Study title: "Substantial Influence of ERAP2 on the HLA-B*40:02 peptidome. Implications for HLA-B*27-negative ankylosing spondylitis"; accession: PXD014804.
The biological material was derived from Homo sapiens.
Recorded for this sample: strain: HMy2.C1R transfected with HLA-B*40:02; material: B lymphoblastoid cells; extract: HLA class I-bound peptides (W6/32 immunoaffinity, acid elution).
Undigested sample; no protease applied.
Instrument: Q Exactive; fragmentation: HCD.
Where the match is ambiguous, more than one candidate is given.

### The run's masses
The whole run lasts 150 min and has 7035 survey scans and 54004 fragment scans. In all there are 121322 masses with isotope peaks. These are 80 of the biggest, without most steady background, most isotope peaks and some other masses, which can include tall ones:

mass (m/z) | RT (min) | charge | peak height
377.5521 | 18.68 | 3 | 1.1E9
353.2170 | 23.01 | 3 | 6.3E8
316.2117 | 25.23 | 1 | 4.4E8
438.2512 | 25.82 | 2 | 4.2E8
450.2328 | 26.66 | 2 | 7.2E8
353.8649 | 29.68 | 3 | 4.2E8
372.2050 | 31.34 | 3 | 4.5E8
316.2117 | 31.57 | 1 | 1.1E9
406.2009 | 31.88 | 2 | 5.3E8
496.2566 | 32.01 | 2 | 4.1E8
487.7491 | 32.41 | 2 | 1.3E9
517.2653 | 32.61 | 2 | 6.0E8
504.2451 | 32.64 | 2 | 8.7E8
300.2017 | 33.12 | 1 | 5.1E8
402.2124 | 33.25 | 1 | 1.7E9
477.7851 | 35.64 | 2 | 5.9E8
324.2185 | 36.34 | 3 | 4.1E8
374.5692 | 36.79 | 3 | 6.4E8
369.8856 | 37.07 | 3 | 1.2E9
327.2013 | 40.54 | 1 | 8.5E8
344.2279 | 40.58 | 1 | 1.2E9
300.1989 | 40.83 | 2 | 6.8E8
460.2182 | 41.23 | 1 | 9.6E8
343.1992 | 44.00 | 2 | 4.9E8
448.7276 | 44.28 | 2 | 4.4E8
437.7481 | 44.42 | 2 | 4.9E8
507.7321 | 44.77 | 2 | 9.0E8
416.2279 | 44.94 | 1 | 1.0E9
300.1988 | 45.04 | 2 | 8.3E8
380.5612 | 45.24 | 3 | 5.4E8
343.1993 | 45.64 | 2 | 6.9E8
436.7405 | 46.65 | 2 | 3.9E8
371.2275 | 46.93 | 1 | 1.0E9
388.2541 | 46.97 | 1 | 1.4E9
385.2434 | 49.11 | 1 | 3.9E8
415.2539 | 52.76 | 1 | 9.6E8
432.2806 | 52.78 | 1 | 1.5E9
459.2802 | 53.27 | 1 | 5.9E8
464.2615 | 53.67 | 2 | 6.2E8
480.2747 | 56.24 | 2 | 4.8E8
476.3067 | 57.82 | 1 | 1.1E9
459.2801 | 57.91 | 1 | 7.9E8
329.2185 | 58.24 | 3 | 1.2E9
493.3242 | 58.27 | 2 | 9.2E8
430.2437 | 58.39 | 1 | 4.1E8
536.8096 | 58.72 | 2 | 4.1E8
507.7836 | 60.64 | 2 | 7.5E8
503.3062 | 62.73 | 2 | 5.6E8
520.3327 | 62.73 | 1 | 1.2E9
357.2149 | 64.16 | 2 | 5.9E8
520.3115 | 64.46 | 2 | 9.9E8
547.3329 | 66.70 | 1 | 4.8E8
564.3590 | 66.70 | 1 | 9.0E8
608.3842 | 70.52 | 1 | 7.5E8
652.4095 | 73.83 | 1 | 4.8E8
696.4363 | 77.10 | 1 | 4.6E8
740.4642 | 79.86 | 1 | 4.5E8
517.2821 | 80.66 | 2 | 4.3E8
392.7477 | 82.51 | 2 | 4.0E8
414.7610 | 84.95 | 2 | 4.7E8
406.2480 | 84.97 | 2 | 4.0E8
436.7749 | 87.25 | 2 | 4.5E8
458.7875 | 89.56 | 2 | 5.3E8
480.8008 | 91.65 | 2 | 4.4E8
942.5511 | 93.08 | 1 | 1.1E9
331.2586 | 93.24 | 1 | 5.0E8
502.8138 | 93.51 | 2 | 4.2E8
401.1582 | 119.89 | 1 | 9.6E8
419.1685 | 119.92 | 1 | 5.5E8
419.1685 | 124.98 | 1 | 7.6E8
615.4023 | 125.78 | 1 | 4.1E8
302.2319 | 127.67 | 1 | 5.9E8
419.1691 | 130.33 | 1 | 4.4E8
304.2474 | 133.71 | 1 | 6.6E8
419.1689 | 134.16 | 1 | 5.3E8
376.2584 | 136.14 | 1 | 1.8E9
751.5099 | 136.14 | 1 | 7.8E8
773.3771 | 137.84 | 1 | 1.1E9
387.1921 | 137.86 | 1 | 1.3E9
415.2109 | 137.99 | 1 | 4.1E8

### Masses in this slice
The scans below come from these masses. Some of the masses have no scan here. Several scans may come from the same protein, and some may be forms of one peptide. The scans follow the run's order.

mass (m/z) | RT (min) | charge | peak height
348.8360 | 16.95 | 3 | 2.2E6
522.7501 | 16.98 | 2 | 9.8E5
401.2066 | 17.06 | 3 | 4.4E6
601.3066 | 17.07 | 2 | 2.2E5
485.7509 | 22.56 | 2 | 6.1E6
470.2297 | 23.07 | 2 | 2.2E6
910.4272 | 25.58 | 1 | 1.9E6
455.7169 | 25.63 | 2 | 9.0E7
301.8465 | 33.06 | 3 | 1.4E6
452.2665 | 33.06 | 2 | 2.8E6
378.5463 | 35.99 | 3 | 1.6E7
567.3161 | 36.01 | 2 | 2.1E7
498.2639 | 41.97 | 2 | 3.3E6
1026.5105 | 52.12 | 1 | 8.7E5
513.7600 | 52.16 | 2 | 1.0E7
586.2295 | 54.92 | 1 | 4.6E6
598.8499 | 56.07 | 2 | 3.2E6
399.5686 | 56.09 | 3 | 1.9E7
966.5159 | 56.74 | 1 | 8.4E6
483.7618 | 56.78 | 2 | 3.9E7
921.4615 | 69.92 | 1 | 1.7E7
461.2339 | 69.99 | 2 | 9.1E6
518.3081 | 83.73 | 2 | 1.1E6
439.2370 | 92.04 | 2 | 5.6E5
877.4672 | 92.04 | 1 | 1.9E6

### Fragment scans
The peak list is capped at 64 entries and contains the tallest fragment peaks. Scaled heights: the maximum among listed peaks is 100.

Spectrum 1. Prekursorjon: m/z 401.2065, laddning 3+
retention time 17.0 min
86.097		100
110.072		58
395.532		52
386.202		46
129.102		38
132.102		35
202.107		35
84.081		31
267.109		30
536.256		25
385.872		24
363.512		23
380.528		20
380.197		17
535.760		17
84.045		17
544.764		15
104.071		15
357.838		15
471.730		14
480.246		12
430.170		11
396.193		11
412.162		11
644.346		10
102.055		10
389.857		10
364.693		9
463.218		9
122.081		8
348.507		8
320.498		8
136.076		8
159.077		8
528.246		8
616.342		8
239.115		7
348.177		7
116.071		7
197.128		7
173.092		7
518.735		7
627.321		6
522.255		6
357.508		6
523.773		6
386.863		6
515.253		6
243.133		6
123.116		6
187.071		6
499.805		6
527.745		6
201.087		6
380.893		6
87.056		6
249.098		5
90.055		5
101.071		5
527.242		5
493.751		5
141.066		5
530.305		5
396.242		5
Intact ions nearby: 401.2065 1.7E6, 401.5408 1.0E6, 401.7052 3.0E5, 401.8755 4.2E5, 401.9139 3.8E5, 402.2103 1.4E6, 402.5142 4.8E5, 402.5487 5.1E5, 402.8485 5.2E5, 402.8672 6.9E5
Best hit: HEYKNRNQL [0.99]
Identified fragments:
86.097		100 imm(L/I)
110.072		58 imm(H)
395.532		52 precursor-NH3^3
386.202		46 ?
129.102		38 ?
132.102		35 y1
202.107		35 ?
84.081		31 imm(K-NH3)
267.109		30 b2
536.256		25 ?
385.872		24 ?
363.512		23 ?
380.528		20 ?
380.197		17 ?
535.760		17 b8^2
84.045		17 imm(E-H2O)
544.764		15 ?
104.071		15 ?
357.838		15 ?
471.730		14 b7^2
480.246		12 ?
430.170		11 b3
396.193		11 ?
412.162		11 b3-H2O
644.346		10 y5
102.055		10 imm(E)
389.857		10 ?
364.693		9 ?
463.218		9 b7-NH3^2
122.081		8 ?
348.507		8 ?
320.498		8 ?
136.076		8 imm(Y)
159.077		8 ?
528.246		8 b8-NH3^2 iso2
616.342		8 ?
239.115		7 a2
348.177		7 ?
116.071		7 ?
197.128		7 ?
173.092		7 ?
518.735		7 ?
627.321		6 y5-NH3
522.255		6 ?
357.508		6 ?
523.773		6 y8-H2O^2
386.863		6 ?
515.253		6 ?
243.133		6 y2-NH3
123.116		6 ?
187.071		6 ?
499.805		6 ?
527.745		6 b8-NH3^2 iso1
201.087		6 ?
380.893		6 ?
87.056		6 imm(N)
249.098		5 b2-H2O
90.055		5 ?
101.071		5 imm(Q)
527.242		5 b8-NH3^2
493.751		5 ?
141.066		5 ?
530.305		5 y4
396.242		5 ?

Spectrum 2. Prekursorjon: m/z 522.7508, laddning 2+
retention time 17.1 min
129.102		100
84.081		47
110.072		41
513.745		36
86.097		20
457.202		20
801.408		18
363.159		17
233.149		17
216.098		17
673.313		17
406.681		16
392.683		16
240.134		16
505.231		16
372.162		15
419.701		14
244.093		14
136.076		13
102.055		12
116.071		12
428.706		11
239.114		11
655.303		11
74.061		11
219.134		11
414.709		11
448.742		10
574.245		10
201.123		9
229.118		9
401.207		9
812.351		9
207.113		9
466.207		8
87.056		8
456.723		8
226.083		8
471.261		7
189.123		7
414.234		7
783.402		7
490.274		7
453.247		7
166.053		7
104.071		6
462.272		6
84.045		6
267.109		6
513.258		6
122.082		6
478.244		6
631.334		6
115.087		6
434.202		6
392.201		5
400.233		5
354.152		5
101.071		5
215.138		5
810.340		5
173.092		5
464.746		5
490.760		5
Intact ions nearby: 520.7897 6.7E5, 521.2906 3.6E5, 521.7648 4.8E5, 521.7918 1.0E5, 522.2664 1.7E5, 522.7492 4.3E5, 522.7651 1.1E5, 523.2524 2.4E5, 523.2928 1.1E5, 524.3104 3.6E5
Best hit: NEKSDTHTL [0.99]
Identified fragments:
129.102		100 ?
84.081		47 imm(K-NH3)
110.072		41 imm(H)
513.745		36 precursor-H2O^2
86.097		20 imm(L/I)
457.202		20 b8^2
801.408		18 y7
363.159		17 ?
233.149		17 y2
216.098		17 a2
673.313		17 y6
406.681		16 b7^2
392.683		16 ?
240.134		16 ?
505.231		16 ?
372.162		15 ?
419.701		14 ?
244.093		14 b2
136.076		13 ?
102.055		12 imm(E)
116.071		12 ?
428.706		11 ?
239.114		11 ?
655.303		11 y6-H2O
74.061		11 imm(T)
219.134		11 ?
414.709		11 ?
448.742		10 ?
574.245		10 b5
201.123		9 ?
229.118		9 ?
401.207		9 y7^2
812.351		9 b7
207.113		9 ?
466.207		8 ?
87.056		8 a1
456.723		8 y8-H2O^2
226.083		8 b2-H2O
471.261		7 ?
189.123		7 ?
414.234		7 ?
783.402		7 y7-H2O
490.274		7 ?
453.247		7 y4-H2O
166.053		7 ?
104.071		6 ?
462.272		6 ?
84.045		6 imm(E-H2O)
267.109		6 ?
513.258		6 ?
122.082		6 ?
478.244		6 ?
631.334		6 ?
115.087		6 ?
434.202		6 ?
392.201		5 y7-H2O^2
400.233		5 ?
354.152		5 ?
101.071		5 ?
215.138		5 y2-H2O
810.340		5 ?
173.092		5 ?
464.746		5 ?
490.760		5 ?

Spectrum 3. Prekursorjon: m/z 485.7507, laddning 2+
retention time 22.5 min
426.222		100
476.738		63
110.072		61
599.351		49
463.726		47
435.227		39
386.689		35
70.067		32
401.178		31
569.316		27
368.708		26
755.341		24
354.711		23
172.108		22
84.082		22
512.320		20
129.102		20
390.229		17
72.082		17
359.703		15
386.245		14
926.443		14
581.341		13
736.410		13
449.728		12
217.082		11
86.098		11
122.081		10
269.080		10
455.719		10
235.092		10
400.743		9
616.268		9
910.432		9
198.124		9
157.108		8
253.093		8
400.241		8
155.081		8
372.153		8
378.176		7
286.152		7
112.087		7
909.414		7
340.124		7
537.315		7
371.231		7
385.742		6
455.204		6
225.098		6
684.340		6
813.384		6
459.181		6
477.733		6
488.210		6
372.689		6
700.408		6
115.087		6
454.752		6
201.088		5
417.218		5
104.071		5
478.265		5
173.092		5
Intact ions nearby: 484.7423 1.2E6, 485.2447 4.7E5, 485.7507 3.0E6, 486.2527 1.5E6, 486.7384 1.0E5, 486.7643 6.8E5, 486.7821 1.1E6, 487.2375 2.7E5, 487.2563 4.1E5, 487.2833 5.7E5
Best hit: REIISHDT [0.99]
Identified fragments:
426.222		100 b7^2
476.738		63 ?
110.072		61 imm(H)
599.351		49 b5
463.726		47 ?
435.227		39 ?
386.689		35 ?
70.067		32 ?
401.178		31 ?
569.316		27 ?
368.708		26 b6^2
755.341		24 ?
354.711		23 ?
172.108		22 ?
84.082		22 ?
512.320		20 b4
129.102		20 ?
390.229		17 ?
72.082		17 ?
359.703		15 b6-H2O^2
386.245		14 ?
926.443		14 ?
581.341		13 b5-H2O
736.410		13 b6
449.728		12 ?
217.082		11 y2-H2O
86.098		11 imm(L/I)
122.081		10 ?
269.080		10 ?
455.719		10 ?
235.092		10 y2
400.743		9 ?
616.268		9 ?
910.432		9 ?
198.124		9 ?
157.108		8 ?
253.093		8 internal HD
400.241		8 ?
155.081		8 ?
372.153		8 y3
378.176		7 ?
286.152		7 b2
112.087		7 imm(R-NH3)
909.414		7 ?
340.124		7 internal SHD
537.315		7 ?
371.231		7 ?
385.742		6 ?
455.204		6 ?
225.098		6 internal SH
684.340		6 ?
813.384		6 ?
459.181		6 y4
477.733		6 ?
488.210		6 ?
372.689		6 ?
700.408		6 ?
115.087		6 ?
454.752		6 ?
201.088		5 ?
417.218		5 b7-H2O^2
104.071		5 ?
478.265		5 ?
173.092		5 ?

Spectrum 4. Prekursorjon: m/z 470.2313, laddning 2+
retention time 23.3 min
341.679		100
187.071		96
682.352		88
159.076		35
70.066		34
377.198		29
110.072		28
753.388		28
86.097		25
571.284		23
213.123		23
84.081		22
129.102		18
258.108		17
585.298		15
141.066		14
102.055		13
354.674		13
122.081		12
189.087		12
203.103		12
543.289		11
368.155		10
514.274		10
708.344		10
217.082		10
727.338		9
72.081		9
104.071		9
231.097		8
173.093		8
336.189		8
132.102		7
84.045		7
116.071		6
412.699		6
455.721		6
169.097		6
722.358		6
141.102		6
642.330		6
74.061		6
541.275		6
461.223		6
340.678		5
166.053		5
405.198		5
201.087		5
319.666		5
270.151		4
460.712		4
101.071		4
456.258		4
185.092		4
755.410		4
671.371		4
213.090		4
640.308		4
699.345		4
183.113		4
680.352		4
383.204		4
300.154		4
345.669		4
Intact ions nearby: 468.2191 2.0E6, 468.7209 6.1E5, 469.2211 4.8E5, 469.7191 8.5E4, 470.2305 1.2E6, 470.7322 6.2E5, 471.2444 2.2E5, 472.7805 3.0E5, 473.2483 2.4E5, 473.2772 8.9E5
Best hit: GEAPERSPP [0.99]
Identified fragments:
341.679		100 y6^2
187.071		96 b2
682.352		88 y6
159.076		35 a2
70.066		34 imm(P)
377.198		29 y7^2
110.072		28 ?
753.388		28 y7
86.097		25 ?
571.284		23 ?
213.123		23 y2
84.081		22 ?
129.102		18 ?
258.108		17 b3
585.298		15 y5
141.066		14 ?
102.055		13 imm(E)
354.674		13 ?
122.081		12 ?
189.087		12 ?
203.103		12 ?
543.289		11 ?
368.155		10 ?
514.274		10 ?
708.344		10 ?
217.082		10 ?
727.338		9 b7
72.081		9 ?
104.071		9 ?
231.097		8 ?
173.093		8 internal EA-CO
336.189		8 ?
132.102		7 ?
84.045		7 imm(E-H2O)
116.071		6 y1
412.699		6 b8^2
455.721		6 ?
169.097		6 internal AP
722.358		6 ?
141.102		6 internal AP-CO
642.330		6 ?
74.061		6 ?
541.275		6 ?
461.223		6 precursor-H2O^2
340.678		5 ?
166.053		5 ?
405.198		5 ?
201.087		5 internal EA
319.666		5 ?
270.151		4 ?
460.712		4 ?
101.071		4 ?
456.258		4 y4
185.092		4 internal SP
755.410		4 ?
671.371		4 ?
213.090		4 ?
640.308		4 b6
699.345		4 a7
183.113		4 ?
680.352		4 ?
383.204		4 internal PER
300.154		4 y3
345.669		4 ?

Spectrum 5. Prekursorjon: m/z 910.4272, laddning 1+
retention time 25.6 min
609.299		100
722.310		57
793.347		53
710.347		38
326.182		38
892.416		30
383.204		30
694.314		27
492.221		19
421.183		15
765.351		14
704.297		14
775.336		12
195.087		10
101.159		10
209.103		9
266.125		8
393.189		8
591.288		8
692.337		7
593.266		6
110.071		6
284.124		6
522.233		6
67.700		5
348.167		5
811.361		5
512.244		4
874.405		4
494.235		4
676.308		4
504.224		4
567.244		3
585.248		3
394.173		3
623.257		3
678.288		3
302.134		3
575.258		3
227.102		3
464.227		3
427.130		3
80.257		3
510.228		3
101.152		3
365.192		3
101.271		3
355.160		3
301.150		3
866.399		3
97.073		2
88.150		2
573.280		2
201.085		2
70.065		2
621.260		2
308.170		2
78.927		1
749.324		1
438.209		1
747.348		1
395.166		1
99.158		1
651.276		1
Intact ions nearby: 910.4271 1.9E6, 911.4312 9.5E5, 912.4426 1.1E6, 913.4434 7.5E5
Best hit: AETPEGHAV [0.99]
Identified fragments:
609.299		100 y6
722.310		57 b7
793.347		53 b8
710.347		38 y7
326.182		38 y3
892.416		30 precursor-H2O
383.204		30 y4
694.314		27 a7
492.221		19 internal PEGHA
421.183		15 internal PEGH
765.351		14 a8
704.297		14 b7-H2O
775.336		12 b8-H2O
195.087		10 internal GH
101.159		10 ?
209.103		9 internal HA
266.125		8 internal GHA
393.189		8 ?
591.288		8 y6-H2O
692.337		7 y7-H2O
593.266		6 ?
110.071		6 imm(H)
284.124		6 internal PEG
522.233		6 ?
67.700		5 ?
348.167		5 ?
811.361		5 ?
512.244		4 y5
874.405		4 ?
494.235		4 y5-H2O
676.308		4 ?
504.224		4 ?
567.244		3 b6-H2O
585.248		3 b6
394.173		3 ?
623.257		3 ?
678.288		3 ?
302.134		3 b3
575.258		3 ?
227.102		3 internal PE
464.227		3 ?
427.130		3 ?
80.257		3 ?
510.228		3 ?
101.152		3 ?
365.192		3 y4-H2O
101.271		3 ?
355.160		3 ?
301.150		3 ?
866.399		3 ?
97.073		2 ?
88.150		2 ?
573.280		2 ?
201.085		2 b2
70.065		2 imm(P)
621.260		2 ?
308.170		2 y3-H2O
78.927		1 ?
749.324		1 ?
438.209		1 ?
747.348		1 ?
395.166		1 internal EGHA
99.158		1 ?
651.276		1 ?

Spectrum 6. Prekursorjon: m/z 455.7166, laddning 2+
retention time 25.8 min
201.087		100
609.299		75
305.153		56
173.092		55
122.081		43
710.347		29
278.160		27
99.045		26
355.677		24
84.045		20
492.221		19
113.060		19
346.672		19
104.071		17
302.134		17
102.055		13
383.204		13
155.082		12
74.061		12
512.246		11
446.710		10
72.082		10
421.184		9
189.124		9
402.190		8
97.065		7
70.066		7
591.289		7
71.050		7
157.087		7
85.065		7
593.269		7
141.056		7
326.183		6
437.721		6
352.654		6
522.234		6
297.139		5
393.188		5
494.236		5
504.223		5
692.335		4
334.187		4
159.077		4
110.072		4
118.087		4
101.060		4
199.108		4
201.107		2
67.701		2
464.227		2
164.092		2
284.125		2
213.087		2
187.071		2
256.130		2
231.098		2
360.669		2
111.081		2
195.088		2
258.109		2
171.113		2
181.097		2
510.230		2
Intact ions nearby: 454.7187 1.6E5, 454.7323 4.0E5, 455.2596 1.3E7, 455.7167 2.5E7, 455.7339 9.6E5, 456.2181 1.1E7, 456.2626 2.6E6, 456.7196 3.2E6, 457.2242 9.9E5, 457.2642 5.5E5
The same neutral mass as scan 5, in a different charge state and at about the same time. The peaks in common include scan 5's b2, b3, y3, y4, y5, y6 and y7.
Best hit: AETPEGHAV [0.99]
Identified fragments:
201.087		100 b2
609.299		75 y6
305.153		56 y6^2
173.092		55 a2
122.081		43 ?
710.347		29 y7
278.160		27 ?
99.045		26 ?
355.677		24 y7^2
84.045		20 imm(E-H2O)
492.221		19 internal PEGHA
113.060		19 ?
346.672		19 y7-H2O^2
104.071		17 ?
302.134		17 b3
102.055		13 imm(E)
383.204		13 y4
155.082		12 ?
74.061		12 imm(T)
512.246		11 y5
446.710		10 precursor-H2O^2
72.082		10 imm(V)
421.184		9 internal PEGH
189.124		9 y2
402.190		8 ?
97.065		7 ?
70.066		7 imm(P)
591.289		7 y6-H2O
71.050		7 ?
157.087		7 ?
85.065		7 ?
593.269		7 ?
141.056		7 ?
326.183		6 y3
437.721		6 ?
352.654		6 b7-H2O^2
522.234		6 ?
297.139		5 ?
393.188		5 ?
494.236		5 y5-H2O
504.223		5 ?
692.335		4 y7-H2O
334.187		4 ?
159.077		4 internal EG-CO
110.072		4 imm(H)
118.087		4 y1
101.060		4 ?
199.108		4 internal TP
201.107		2 ?
67.701		2 ?
464.227		2 ?
164.092		2 ?
284.125		2 b3-H2O
213.087		2 internal ET-H2O
187.071		2 internal EG
256.130		2 ?
231.098		2 internal ET
360.669		2 ?
111.081		2 ?
195.088		2 internal GH
258.109		2 ?
171.113		2 y2-H2O
181.097		2 internal TP-H2O
510.230		2 ?

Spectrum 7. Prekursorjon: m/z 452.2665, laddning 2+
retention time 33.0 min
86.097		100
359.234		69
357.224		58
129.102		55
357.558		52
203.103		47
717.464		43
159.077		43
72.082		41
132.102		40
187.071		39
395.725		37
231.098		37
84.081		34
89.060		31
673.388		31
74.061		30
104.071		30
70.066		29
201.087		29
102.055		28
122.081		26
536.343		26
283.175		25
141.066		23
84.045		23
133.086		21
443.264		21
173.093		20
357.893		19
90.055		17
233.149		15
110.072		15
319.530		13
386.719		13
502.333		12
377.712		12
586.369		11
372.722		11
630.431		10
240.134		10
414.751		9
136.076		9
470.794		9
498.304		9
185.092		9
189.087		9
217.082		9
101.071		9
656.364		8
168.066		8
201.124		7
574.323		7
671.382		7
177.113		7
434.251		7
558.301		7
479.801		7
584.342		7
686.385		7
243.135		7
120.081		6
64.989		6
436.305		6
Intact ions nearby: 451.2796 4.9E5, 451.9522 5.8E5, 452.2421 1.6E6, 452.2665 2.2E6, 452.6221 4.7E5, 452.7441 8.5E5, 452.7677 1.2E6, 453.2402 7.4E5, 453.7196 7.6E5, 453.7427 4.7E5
Best hit: GESKRITL [0.99]
Identified fragments:
86.097		100 imm(L/I)
359.234		69 y6^2
357.224		58 ?
129.102		55 ?
357.558		52 ?
203.103		47 ?
717.464		43 y6
159.077		43 a2
72.082		41 ?
132.102		40 y1
187.071		39 b2
395.725		37 ?
231.098		37 ?
84.081		34 imm(K-NH3)
89.060		31 ?
673.388		31 ?
74.061		30 imm(T)
104.071		30 ?
70.066		29 ?
201.087		29 ?
102.055		28 imm(E)
122.081		26 ?
536.343		26 ?
283.175		25 ?
141.066		23 ?
84.045		23 imm(E-H2O)
133.086		21 ?
443.264		21 precursor-H2O^2
173.093		20 ?
357.893		19 ?
90.055		17 ?
233.149		15 y2
110.072		15 ?
319.530		13 ?
386.719		13 b7^2
502.333		12 y4
377.712		12 b7-H2O^2
586.369		11 ?
372.722		11 ?
630.431		10 y5
240.134		10 ?
414.751		9 y7-H2O^2
136.076		9 ?
470.794		9 ?
498.304		9 ?
185.092		9 ?
189.087		9 ?
217.082		9 ?
101.071		9 ?
656.364		8 ?
168.066		8 ?
201.124		7 ?
574.323		7 ?
671.382		7 b6
177.113		7 ?
434.251		7 ?
558.301		7 b5
479.801		7 ?
584.342		7 ?
686.385		7 ?
243.135		7 ?
120.081		6 ?
64.989		6 ?
436.305		6 ?

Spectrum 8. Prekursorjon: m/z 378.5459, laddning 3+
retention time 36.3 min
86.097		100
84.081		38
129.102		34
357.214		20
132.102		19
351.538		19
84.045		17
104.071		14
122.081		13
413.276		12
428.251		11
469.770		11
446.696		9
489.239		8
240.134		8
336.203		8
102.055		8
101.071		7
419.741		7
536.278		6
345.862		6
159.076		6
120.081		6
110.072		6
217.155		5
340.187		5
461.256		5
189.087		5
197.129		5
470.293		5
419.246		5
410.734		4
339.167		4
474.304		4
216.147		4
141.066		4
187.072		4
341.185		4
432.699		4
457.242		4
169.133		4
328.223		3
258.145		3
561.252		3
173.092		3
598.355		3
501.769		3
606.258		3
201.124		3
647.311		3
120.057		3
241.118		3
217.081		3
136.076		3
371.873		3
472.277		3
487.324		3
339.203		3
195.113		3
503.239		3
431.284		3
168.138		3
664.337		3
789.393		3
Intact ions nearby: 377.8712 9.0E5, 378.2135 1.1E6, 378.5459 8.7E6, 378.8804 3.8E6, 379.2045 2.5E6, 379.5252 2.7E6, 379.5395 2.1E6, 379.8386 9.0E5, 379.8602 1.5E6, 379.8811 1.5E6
Best hit: KEVLQKEM[Oxidation]L [0.99]
Identified fragments:
86.097		100 imm(L/I)
84.081		38 imm(K-NH3)
129.102		34 ?
357.214		20 b3
132.102		19 y1
351.538		19 ?
84.045		17 imm(E-H2O)
104.071		14 ?
122.081		13 ?
413.276		12 ?
428.251		11 b7^2
469.770		11 ?
446.696		9 ?
489.239		8 ?
240.134		8 b2-H2O
336.203		8 ?
102.055		8 imm(E)
101.071		7 imm(Q)
419.741		7 b7-NH3^2
536.278		6 y4
345.862		6 ?
159.076		6 ?
120.081		6 ?
110.072		6 ?
217.155		5 ?
340.187		5 b3-NH3
461.256		5 ?
189.087		5 ?
197.129		5 ?
470.293		5 b4
419.246		5 b7-H2O^2
410.734		4 ?
339.167		4 ?
474.304		4 ?
216.147		4 ?
141.066		4 ?
187.072		4 ?
341.185		4 ?
432.699		4 ?
457.242		4 ?
169.133		4 ?
328.223		3 ?
258.145		3 b2
561.252		3 ?
173.092		3 ?
598.355		3 b5
501.769		3 b8^2
606.258		3 ?
201.124		3 ?
647.311		3 y5-NH3
120.057		3 ?
241.118		3 b2-NH3
217.081		3 ?
136.076		3 ?
371.873		3 ?
472.277		3 y4-CH4SO
487.324		3 ?
339.203		3 b3-H2O
195.113		3 ?
503.239		3 ?
431.284		3 ?
168.138		3 ?
664.337		3 y5
789.393		3 ?

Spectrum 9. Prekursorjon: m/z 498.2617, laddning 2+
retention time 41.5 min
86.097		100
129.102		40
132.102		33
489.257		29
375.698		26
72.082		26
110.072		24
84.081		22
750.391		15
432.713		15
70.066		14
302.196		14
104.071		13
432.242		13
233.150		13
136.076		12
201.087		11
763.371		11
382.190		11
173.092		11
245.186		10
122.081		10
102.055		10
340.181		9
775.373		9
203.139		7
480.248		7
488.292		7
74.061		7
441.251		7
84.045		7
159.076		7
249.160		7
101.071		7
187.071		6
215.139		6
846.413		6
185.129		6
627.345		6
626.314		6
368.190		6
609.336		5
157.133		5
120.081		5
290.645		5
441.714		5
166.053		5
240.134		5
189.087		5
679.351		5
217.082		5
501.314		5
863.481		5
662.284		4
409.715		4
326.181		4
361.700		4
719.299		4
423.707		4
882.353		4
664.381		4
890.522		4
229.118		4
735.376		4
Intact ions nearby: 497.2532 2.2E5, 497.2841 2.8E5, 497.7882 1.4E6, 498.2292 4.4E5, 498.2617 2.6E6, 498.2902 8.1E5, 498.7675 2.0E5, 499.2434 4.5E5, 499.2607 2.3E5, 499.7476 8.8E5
Best hit: [Gln->pyro-Glu]-QEKSGLHTL [0.99]
Identified fragments:
86.097		100 imm(L/I)
129.102		40 ?
132.102		33 y1
489.257		29 precursor-H2O^2
375.698		26 ?
72.082		26 ?
110.072		24 imm(H)
84.081		22 imm(K-NH3)
750.391		15 ?
432.713		15 b8^2
70.066		14 ?
302.196		14 ?
104.071		13 ?
432.242		13 ?
233.150		13 y2
136.076		12 ?
201.087		11 ?
763.371		11 b7
382.190		11 b7^2
173.092		11 ?
245.186		10 ?
122.081		10 ?
102.055		10 imm(E)
340.181		9 ?
775.373		9 ?
203.139		7 ?
480.248		7 ?
488.292		7 ?
74.061		7 imm(T)
441.251		7 ?
84.045		7 a1
159.076		7 ?
249.160		7 ?
101.071		7 imm(Q)
187.071		6 ?
215.139		6 y2-H2O
846.413		6 b8-H2O
185.129		6 ?
627.345		6 y6
626.314		6 b6
368.190		6 ?
609.336		5 y6-H2O
157.133		5 ?
120.081		5 ?
290.645		5 ?
441.714		5 ?
166.053		5 ?
240.134		5 ?
189.087		5 ?
679.351		5 ?
217.082		5 ?
501.314		5 ?
863.481		5 ?
662.284		4 ?
409.715		4 ?
326.181		4 ?
361.700		4 ?
719.299		4 ?
423.707		4 b8-H2O^2
882.353		4 ?
664.381		4 ?
890.522		4 ?
229.118		4 ?
735.376		4 a7

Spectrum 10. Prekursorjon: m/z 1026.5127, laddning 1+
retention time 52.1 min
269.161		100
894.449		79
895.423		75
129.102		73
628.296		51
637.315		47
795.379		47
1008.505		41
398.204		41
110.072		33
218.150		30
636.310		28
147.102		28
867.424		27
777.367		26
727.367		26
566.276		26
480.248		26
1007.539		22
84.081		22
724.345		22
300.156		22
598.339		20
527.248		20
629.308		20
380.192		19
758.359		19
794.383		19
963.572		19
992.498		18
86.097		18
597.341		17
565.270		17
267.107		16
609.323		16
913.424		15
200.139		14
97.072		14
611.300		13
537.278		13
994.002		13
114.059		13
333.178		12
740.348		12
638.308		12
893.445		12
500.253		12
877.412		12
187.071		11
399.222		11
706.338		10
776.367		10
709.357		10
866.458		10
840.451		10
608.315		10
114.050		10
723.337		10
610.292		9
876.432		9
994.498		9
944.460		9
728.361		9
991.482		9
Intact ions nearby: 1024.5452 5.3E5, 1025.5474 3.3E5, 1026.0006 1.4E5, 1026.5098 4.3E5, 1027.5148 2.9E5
Best hit: GEIVTEEHL [0.99]
Identified fragments:
269.161		100 y2
894.449		79 ?
895.423		75 b8
129.102		73 ?
628.296		51 y5
637.315		47 ?
795.379		47 ?
1008.505		41 precursor-H2O
398.204		41 y3
110.072		33 imm(H)
218.150		30 ?
636.310		28 ?
147.102		28 ?
867.424		27 a8
777.367		26 ?
727.367		26 y6
566.276		26 ?
480.248		26 ?
1007.539		22 ?
84.081		22 ?
724.345		22 ?
300.156		22 b3
598.339		20 ?
527.248		20 y4
629.308		20 b6
380.192		19 y3-H2O
758.359		19 b7
794.383		19 ?
963.572		19 ?
992.498		18 ?
86.097		18 imm(L/I)
597.341		17 ?
565.270		17 ?
267.107		16 ?
609.323		16 ?
913.424		15 ?
200.139		14 ?
97.072		14 ?
611.300		13 b6-H2O
537.278		13 ?
994.002		13 ?
114.059		13 ?
333.178		12 ?
740.348		12 b7-H2O
638.308		12 ?
893.445		12 ?
500.253		12 ?
877.412		12 b8-H2O
187.071		11 b2
399.222		11 b4
706.338		10 ?
776.367		10 ?
709.357		10 y6-H2O
866.458		10 ?
840.451		10 y7
608.315		10 ?
114.050		10 ?
723.337		10 ?
610.292		9 y5-H2O
876.432		9 ?
994.498		9 ?
944.460		9 ?
728.361		9 ?
991.482		9 ?

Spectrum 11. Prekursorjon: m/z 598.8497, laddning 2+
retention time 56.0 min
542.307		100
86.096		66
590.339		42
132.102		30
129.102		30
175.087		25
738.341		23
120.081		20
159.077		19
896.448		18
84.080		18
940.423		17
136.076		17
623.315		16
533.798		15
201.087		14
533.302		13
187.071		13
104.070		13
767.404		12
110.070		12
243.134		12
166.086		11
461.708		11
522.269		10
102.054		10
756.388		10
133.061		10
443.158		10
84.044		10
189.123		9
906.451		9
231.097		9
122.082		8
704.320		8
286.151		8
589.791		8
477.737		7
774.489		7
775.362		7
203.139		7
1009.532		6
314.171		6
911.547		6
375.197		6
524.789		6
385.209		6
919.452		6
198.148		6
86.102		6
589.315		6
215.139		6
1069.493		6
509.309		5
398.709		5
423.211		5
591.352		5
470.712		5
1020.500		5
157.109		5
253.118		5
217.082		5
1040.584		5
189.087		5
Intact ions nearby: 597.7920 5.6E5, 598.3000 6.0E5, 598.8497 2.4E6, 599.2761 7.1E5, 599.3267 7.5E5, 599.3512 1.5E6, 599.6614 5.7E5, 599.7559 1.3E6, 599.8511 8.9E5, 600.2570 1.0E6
Best hit: REHPLYLRL [0.99]
Identified fragments:
542.307		100 ?
86.096		66 imm(L/I)
590.339		42 precursor-NH3^2
132.102		30 y1
129.102		30 ?
175.087		25 ?
738.341		23 ?
120.081		20 ?
159.077		19 ?
896.448		18 ?
84.080		18 ?
940.423		17 ?
136.076		17 imm(Y)
623.315		16 ?
533.798		15 ?
201.087		14 ?
533.302		13 b8^2
187.071		13 ?
104.070		13 ?
767.404		12 ?
110.070		12 imm(H)
243.134		12 ?
166.086		11 ?
461.708		11 ?
522.269		10 ?
102.054		10 imm(E)
756.388		10 ?
133.061		10 ?
443.158		10 ?
84.044		10 imm(E-H2O)
189.123		9 ?
906.451		9 ?
231.097		9 ?
122.082		8 ?
704.320		8 ?
286.151		8 b2
589.791		8 ?
477.737		7 ?
774.489		7 y6
775.362		7 ?
203.139		7 ?
1009.532		6 ?
314.171		6 ?
911.547		6 y7
375.197		6 ?
524.789		6 b8-NH3^2
385.209		6 ?
919.452		6 ?
198.148		6 ?
86.102		6 ?
589.315		6 ?
215.139		6 ?
1069.493		6 ?
509.309		5 ?
398.709		5 b6^2
423.211		5 b3
591.352		5 ?
470.712		5 ?
1020.500		5 ?
157.109		5 ?
253.118		5 ?
217.082		5 ?
1040.584		5 y8
189.087		5 ?

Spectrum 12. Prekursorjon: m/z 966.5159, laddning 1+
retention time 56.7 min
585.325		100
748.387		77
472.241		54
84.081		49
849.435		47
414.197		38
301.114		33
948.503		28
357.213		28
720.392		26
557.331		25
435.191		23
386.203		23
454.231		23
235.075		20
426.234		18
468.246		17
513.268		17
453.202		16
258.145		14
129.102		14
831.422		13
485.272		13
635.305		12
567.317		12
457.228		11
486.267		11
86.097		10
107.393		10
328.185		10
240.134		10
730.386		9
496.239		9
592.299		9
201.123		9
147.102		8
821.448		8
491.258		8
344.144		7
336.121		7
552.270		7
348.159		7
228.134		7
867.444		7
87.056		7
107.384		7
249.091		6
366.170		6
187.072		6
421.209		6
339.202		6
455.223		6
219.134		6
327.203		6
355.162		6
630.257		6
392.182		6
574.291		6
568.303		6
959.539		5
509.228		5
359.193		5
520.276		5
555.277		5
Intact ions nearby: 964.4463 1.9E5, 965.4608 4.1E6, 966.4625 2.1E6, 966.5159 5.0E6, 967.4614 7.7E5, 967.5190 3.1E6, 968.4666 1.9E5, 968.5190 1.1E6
Best hit: KEVDIYTV [0.99]
Identified fragments:
585.325		100 b5
748.387		77 b6
472.241		54 b4
84.081		49 imm(K-NH3)
849.435		47 b7
414.197		38 ?
301.114		33 ?
948.503		28 precursor-H2O
357.213		28 b3
720.392		26 a6
557.331		25 a5
435.191		23 ?
386.203		23 ?
454.231		23 b4-H2O
235.075		20 ?
426.234		18 ?
468.246		17 ?
513.268		17 ?
453.202		16 ?
258.145		14 b2
129.102		14 ?
831.422		13 b7-H2O
485.272		13 ?
635.305		12 ?
567.317		12 b5-H2O
457.228		11 internal EVDI
486.267		11 ?
86.097		10 imm(L/I)
107.393		10 ?
328.185		10 internal VDI
240.134		10 ?
730.386		9 ?
496.239		9 ?
592.299		9 y5-H2O
201.123		9 y2-H2O
147.102		8 ?
821.448		8 ?
491.258		8 ?
344.144		7 internal EVD
336.121		7 ?
552.270		7 ?
348.159		7 ?
228.134		7 ?
867.444		7 ?
87.056		7 ?
107.384		7 ?
249.091		6 ?
366.170		6 ?
187.072		6 ?
421.209		6 ?
339.202		6 ?
455.223		6 ?
219.134		6 y2
327.203		6 ?
355.162		6 ?
630.257		6 ?
392.182		6 internal DIY
574.291		6 ?
568.303		6 b5-NH3
959.539		5 ?
509.228		5 ?
359.193		5 ?
520.276		5 ?
555.277		5 ?
Likely co-fragmented peptide: GENLVSM[Oxidation]TV/1 at m/z 965.46, with 187.072 b2 | 301.114 b3 | 366.170 y3 | 414.197 b4 | 453.202 y4 | 513.268 b5 | 552.270 y5

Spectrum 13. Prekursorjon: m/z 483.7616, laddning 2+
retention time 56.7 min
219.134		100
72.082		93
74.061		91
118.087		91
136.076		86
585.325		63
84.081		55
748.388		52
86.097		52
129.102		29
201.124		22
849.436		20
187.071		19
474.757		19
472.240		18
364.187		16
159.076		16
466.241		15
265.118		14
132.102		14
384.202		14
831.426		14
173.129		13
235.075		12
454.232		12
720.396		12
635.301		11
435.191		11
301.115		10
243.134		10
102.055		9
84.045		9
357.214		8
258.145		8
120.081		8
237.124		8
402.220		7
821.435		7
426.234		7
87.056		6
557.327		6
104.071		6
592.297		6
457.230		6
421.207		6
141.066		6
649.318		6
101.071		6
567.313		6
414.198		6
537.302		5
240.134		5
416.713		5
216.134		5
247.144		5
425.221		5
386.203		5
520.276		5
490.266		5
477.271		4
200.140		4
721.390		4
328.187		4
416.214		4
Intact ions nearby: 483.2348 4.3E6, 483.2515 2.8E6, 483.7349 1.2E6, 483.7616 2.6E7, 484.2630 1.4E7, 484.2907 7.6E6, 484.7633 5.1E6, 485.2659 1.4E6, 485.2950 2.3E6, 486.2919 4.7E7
Same neutral mass as scan 12, in a different charge state and at about the same time. The peaks in common include that scan's b2, b3, b4, b5, b6, b7 and y2.
Best hit: KEVDIYTV [0.99]
Identified fragments:
219.134		100 y2
72.082		93 imm(V)
74.061		91 imm(T)
118.087		91 y1
136.076		86 imm(Y)
585.325		63 b5
84.081		55 imm(K-NH3)
748.388		52 b6
86.097		52 imm(L/I)
129.102		29 ?
201.124		22 y2-H2O
849.436		20 b7
187.071		19 ?
474.757		19 precursor-H2O^2
472.240		18 b4
364.187		16 y3-H2O
159.076		16 ?
466.241		15 ?
265.118		14 internal YT
132.102		14 ?
384.202		14 ?
831.426		14 b7-H2O
173.129		13 ?
235.075		12 ?
454.232		12 b4-H2O
720.396		12 a6
635.301		11 ?
435.191		11 ?
301.115		10 ?
243.134		10 ?
102.055		9 imm(E)
84.045		9 imm(E-H2O)
357.214		8 b3
258.145		8 b2
120.081		8 ?
237.124		8 internal YT-CO
402.220		7 ?
821.435		7 a7
426.234		7 ?
87.056		6 ?
557.327		6 a5
104.071		6 ?
592.297		6 y5-H2O
457.230		6 internal EVDI
421.207		6 ?
141.066		6 ?
649.318		6 ?
101.071		6 ?
567.313		6 b5-H2O
414.198		6 ?
537.302		5 ?
240.134		5 b2-H2O
416.713		5 ?
216.134		5 ?
247.144		5 ?
425.221		5 b7^2
386.203		5 ?
520.276		5 ?
490.266		5 ?
477.271		4 y4-H2O
200.140		4 ?
721.390		4 ?
328.187		4 internal VDI
416.214		4 b7-H2O^2

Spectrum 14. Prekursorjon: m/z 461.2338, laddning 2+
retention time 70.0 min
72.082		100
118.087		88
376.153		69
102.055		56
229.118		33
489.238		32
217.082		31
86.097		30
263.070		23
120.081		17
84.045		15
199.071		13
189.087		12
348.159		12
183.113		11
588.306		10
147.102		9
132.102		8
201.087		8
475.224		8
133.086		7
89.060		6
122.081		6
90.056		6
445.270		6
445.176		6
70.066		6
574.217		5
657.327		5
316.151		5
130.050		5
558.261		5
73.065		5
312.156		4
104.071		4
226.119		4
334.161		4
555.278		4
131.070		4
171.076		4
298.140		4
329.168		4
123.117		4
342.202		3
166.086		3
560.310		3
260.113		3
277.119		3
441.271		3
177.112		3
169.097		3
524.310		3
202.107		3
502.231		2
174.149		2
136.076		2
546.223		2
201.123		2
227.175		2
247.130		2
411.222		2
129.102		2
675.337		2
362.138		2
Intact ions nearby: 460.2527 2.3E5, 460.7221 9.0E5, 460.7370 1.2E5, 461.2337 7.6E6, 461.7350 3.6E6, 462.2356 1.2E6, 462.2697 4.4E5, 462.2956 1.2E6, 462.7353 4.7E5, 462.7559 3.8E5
Best hit: M[Oxidation]DIIVSEV [0.99]
Identified fragments:
72.082		100 imm(V)
118.087		88 y1
376.153		69 b3
102.055		56 imm(E)
229.118		33 y2-H2O
489.238		32 b4
217.082		31 internal SE
86.097		30 imm(L/I)
263.070		23 b2
120.081		17 ?
84.045		15 imm(E-H2O)
199.071		13 b2-CH4SO
189.087		12 internal SE-CO
348.159		12 a3
183.113		11 ?
588.306		10 b5
147.102		9 ?
132.102		8 ?
201.087		8 ?
475.224		8 ?
133.086		7 ?
89.060		6 ?
122.081		6 ?
90.056		6 ?
445.270		6 ?
445.176		6 ?
70.066		6 ?
574.217		5 ?
657.327		5 b6-H2O
316.151		5 y3-H2O
130.050		5 ?
558.261		5 ?
73.065		5 ?
312.156		4 b3-CH4SO
104.071		4 ?
226.119		4 ?
334.161		4 y3
555.278		4 ?
131.070		4 ?
171.076		4 ?
298.140		4 ?
329.168		4 ?
123.117		4 ?
342.202		3 internal DII
166.086		3 ?
560.310		3 a5
260.113		3 ?
277.119		3 ?
441.271		3 internal DIIV
177.112		3 ?
169.097		3 ?
524.310		3 b5-CH4SO
202.107		3 ?
502.231		2 ?
174.149		2 ?
136.076		2 ?
546.223		2 ?
201.123		2 ?
227.175		2 internal II
247.130		2 y2
411.222		2 ?
129.102		2 ?
675.337		2 b6
362.138		2 ?

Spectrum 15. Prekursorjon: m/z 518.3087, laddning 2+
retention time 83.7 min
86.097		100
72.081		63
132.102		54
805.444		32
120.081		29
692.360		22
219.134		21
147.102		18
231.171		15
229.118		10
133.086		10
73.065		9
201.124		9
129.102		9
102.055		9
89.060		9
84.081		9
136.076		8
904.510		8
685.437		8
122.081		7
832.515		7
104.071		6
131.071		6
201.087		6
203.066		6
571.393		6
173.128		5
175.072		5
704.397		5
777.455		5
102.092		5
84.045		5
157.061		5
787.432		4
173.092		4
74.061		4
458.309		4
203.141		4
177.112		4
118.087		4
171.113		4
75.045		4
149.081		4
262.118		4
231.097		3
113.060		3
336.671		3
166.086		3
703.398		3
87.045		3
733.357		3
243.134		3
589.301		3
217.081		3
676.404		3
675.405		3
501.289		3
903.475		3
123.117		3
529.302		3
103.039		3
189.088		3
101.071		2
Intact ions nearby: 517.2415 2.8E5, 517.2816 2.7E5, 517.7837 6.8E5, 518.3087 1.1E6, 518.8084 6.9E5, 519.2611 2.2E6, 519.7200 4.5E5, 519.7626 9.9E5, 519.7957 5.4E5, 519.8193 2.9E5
Best hit: KETIGYIVL [0.99]
Identified fragments:
86.097		100 imm(L/I)
72.081		63 imm(V)
132.102		54 y1
805.444		32 b7
120.081		29 ?
692.360		22 b6
219.134		21 ?
147.102		18 ?
231.171		15 y2
229.118		10 ?
133.086		10 ?
73.065		9 ?
201.124		9 ?
129.102		9 ?
102.055		9 imm(E)
89.060		9 ?
84.081		9 imm(K-NH3)
136.076		8 imm(Y)
904.510		8 b8
685.437		8 ?
122.081		7 ?
832.515		7 ?
104.071		6 ?
131.071		6 ?
201.087		6 ?
203.066		6 ?
571.393		6 ?
173.128		5 ?
175.072		5 ?
704.397		5 ?
777.455		5 a7
102.092		5 ?
84.045		5 imm(E-H2O)
157.061		5 ?
787.432		4 b7-H2O
173.092		4 ?
74.061		4 imm(T)
458.309		4 ?
203.141		4 ?
177.112		4 ?
118.087		4 ?
171.113		4 internal IG
75.045		4 ?
149.081		4 ?
262.118		4 ?
231.097		3 internal ET
113.060		3 ?
336.671		3 ?
166.086		3 ?
703.398		3 ?
87.045		3 ?
733.357		3 ?
243.134		3 ?
589.301		3 ?
217.081		3 ?
676.404		3 ?
675.405		3 ?
501.289		3 ?
903.475		3 ?
123.117		3 ?
529.302		3 b5
103.039		3 ?
189.088		3 ?
101.071		2 ?

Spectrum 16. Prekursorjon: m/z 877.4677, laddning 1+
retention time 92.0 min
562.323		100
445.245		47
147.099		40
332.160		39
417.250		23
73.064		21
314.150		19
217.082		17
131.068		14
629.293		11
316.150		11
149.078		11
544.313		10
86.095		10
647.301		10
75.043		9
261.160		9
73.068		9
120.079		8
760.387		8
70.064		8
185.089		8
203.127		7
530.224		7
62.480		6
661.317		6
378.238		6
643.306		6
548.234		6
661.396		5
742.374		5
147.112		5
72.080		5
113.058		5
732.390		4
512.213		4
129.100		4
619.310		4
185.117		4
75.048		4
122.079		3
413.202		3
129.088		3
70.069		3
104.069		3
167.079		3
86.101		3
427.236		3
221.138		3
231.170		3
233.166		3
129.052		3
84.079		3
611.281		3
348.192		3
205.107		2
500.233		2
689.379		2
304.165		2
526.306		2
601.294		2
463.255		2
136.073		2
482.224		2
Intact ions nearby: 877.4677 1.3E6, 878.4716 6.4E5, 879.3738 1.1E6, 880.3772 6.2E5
Best hit: SEVPSFLV [0.98]
Identified fragments:
562.323		100 y5
445.245		47 internal PSFL
147.099		40 ?
332.160		39 internal PSF
417.250		23 ?
73.064		21 ?
314.150		19 internal PSF-H2O
217.082		17 b2
131.068		14 ?
629.293		11 b6-H2O
316.150		11 b3
149.078		11 ?
544.313		10 y5-H2O
86.095		10 imm(L/I)
647.301		10 b6
75.043		9 ?
261.160		9 ?
73.068		9 ?
120.079		8 imm(F)
760.387		8 b7
70.064		8 imm(P)
185.089		8 ?
203.127		7 ?
530.224		7 ?
62.480		6 ?
661.317		6 ?
378.238		6 y3
643.306		6 ?
548.234		6 ?
661.396		5 y6
742.374		5 b7-H2O
147.112		5 ?
72.080		5 imm(V)
113.058		5 ?
732.390		4 a7
512.213		4 ?
129.100		4 ?
619.310		4 a6
185.117		4 ?
75.048		4 ?
122.079		3 ?
413.202		3 b4
129.088		3 ?
70.069		3 ?
104.069		3 ?
167.079		3 ?
86.101		3 ?
427.236		3 ?
221.138		3 ?
231.170		3 y2
233.166		3 ?
129.052		3 ?
84.079		3 ?
611.281		3 ?
348.192		3 internal SFL
205.107		2 ?
500.233		2 b5
689.379		2 ?
304.165		2 ?
526.306		2 ?
601.294		2 ?
463.255		2 ?
136.073		2 ?
482.224		2 b5-H2O

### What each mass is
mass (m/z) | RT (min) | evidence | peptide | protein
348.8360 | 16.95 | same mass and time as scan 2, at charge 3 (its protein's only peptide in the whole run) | NEKSDTHTL | ICMT (rests on one peptide)
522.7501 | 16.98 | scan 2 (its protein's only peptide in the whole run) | NEKSDTHTL | ICMT (rests on one peptide)
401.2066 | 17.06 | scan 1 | HEYKNRNQL | CHD8
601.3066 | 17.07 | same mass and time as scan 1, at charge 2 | HEYKNRNQL | CHD8
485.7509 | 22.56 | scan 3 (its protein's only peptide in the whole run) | REIISHDT | CYB5R3 (rests on one peptide)
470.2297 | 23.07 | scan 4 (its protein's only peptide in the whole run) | GEAPERSPP | RAB37 (rests on one peptide)
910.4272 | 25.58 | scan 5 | AETPEGHAV | POLR2B
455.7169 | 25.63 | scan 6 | AETPEGHAV | POLR2B
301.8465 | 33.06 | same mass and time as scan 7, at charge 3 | GESKRITL | CHD8
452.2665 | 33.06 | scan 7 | GESKRITL | CHD8
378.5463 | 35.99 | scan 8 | KEVLQKEM[Oxidation]L | POLR2B
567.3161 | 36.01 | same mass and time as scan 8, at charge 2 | KEVLQKEM[Oxidation]L | POLR2B
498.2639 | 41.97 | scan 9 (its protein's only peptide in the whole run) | [Gln->pyro-Glu]-QEKSGLHTL | AFG2A (rests on one peptide)
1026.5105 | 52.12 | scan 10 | GEIVTEEHL | MAP1B
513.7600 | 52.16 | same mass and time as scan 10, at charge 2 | GEIVTEEHL | MAP1B
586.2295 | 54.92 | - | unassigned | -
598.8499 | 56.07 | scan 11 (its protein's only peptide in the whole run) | REHPLYLRL | RASSF3 (rests on one peptide)
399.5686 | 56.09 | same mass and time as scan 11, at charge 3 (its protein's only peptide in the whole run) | REHPLYLRL | RASSF3 (rests on one peptide)
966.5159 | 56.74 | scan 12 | KEVDIYTV | PRMT1 (or a close relative)
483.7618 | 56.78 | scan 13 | KEVDIYTV | PRMT1 (or a close relative)
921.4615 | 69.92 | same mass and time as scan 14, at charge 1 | M[Oxidation]DIIVSEV | POLR2B
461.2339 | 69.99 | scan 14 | M[Oxidation]DIIVSEV | POLR2B
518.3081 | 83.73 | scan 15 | KETIGYIVL | CEP120
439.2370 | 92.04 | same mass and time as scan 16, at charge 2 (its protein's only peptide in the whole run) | SEVPSFLV | MKS1 (rests on one peptide)
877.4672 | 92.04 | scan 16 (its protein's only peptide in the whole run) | SEVPSFLV | MKS1 (rests on one peptide)

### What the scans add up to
- Scans 1 and 7: 2 peptides of Chromodomain-helicase-DNA-binding protein 8 (CHD8, Q9HCK8). These scans cover residues 282-289 and 803-811 of its 2581 residues.
- Scans 5, 6, 8 and 14: 3 peptides of DNA-directed RNA polymerase II subunit RPB2 (POLR2B, P30876). These scans cover residues 340-348, 512-520 and 594-601 of its 1174 residues.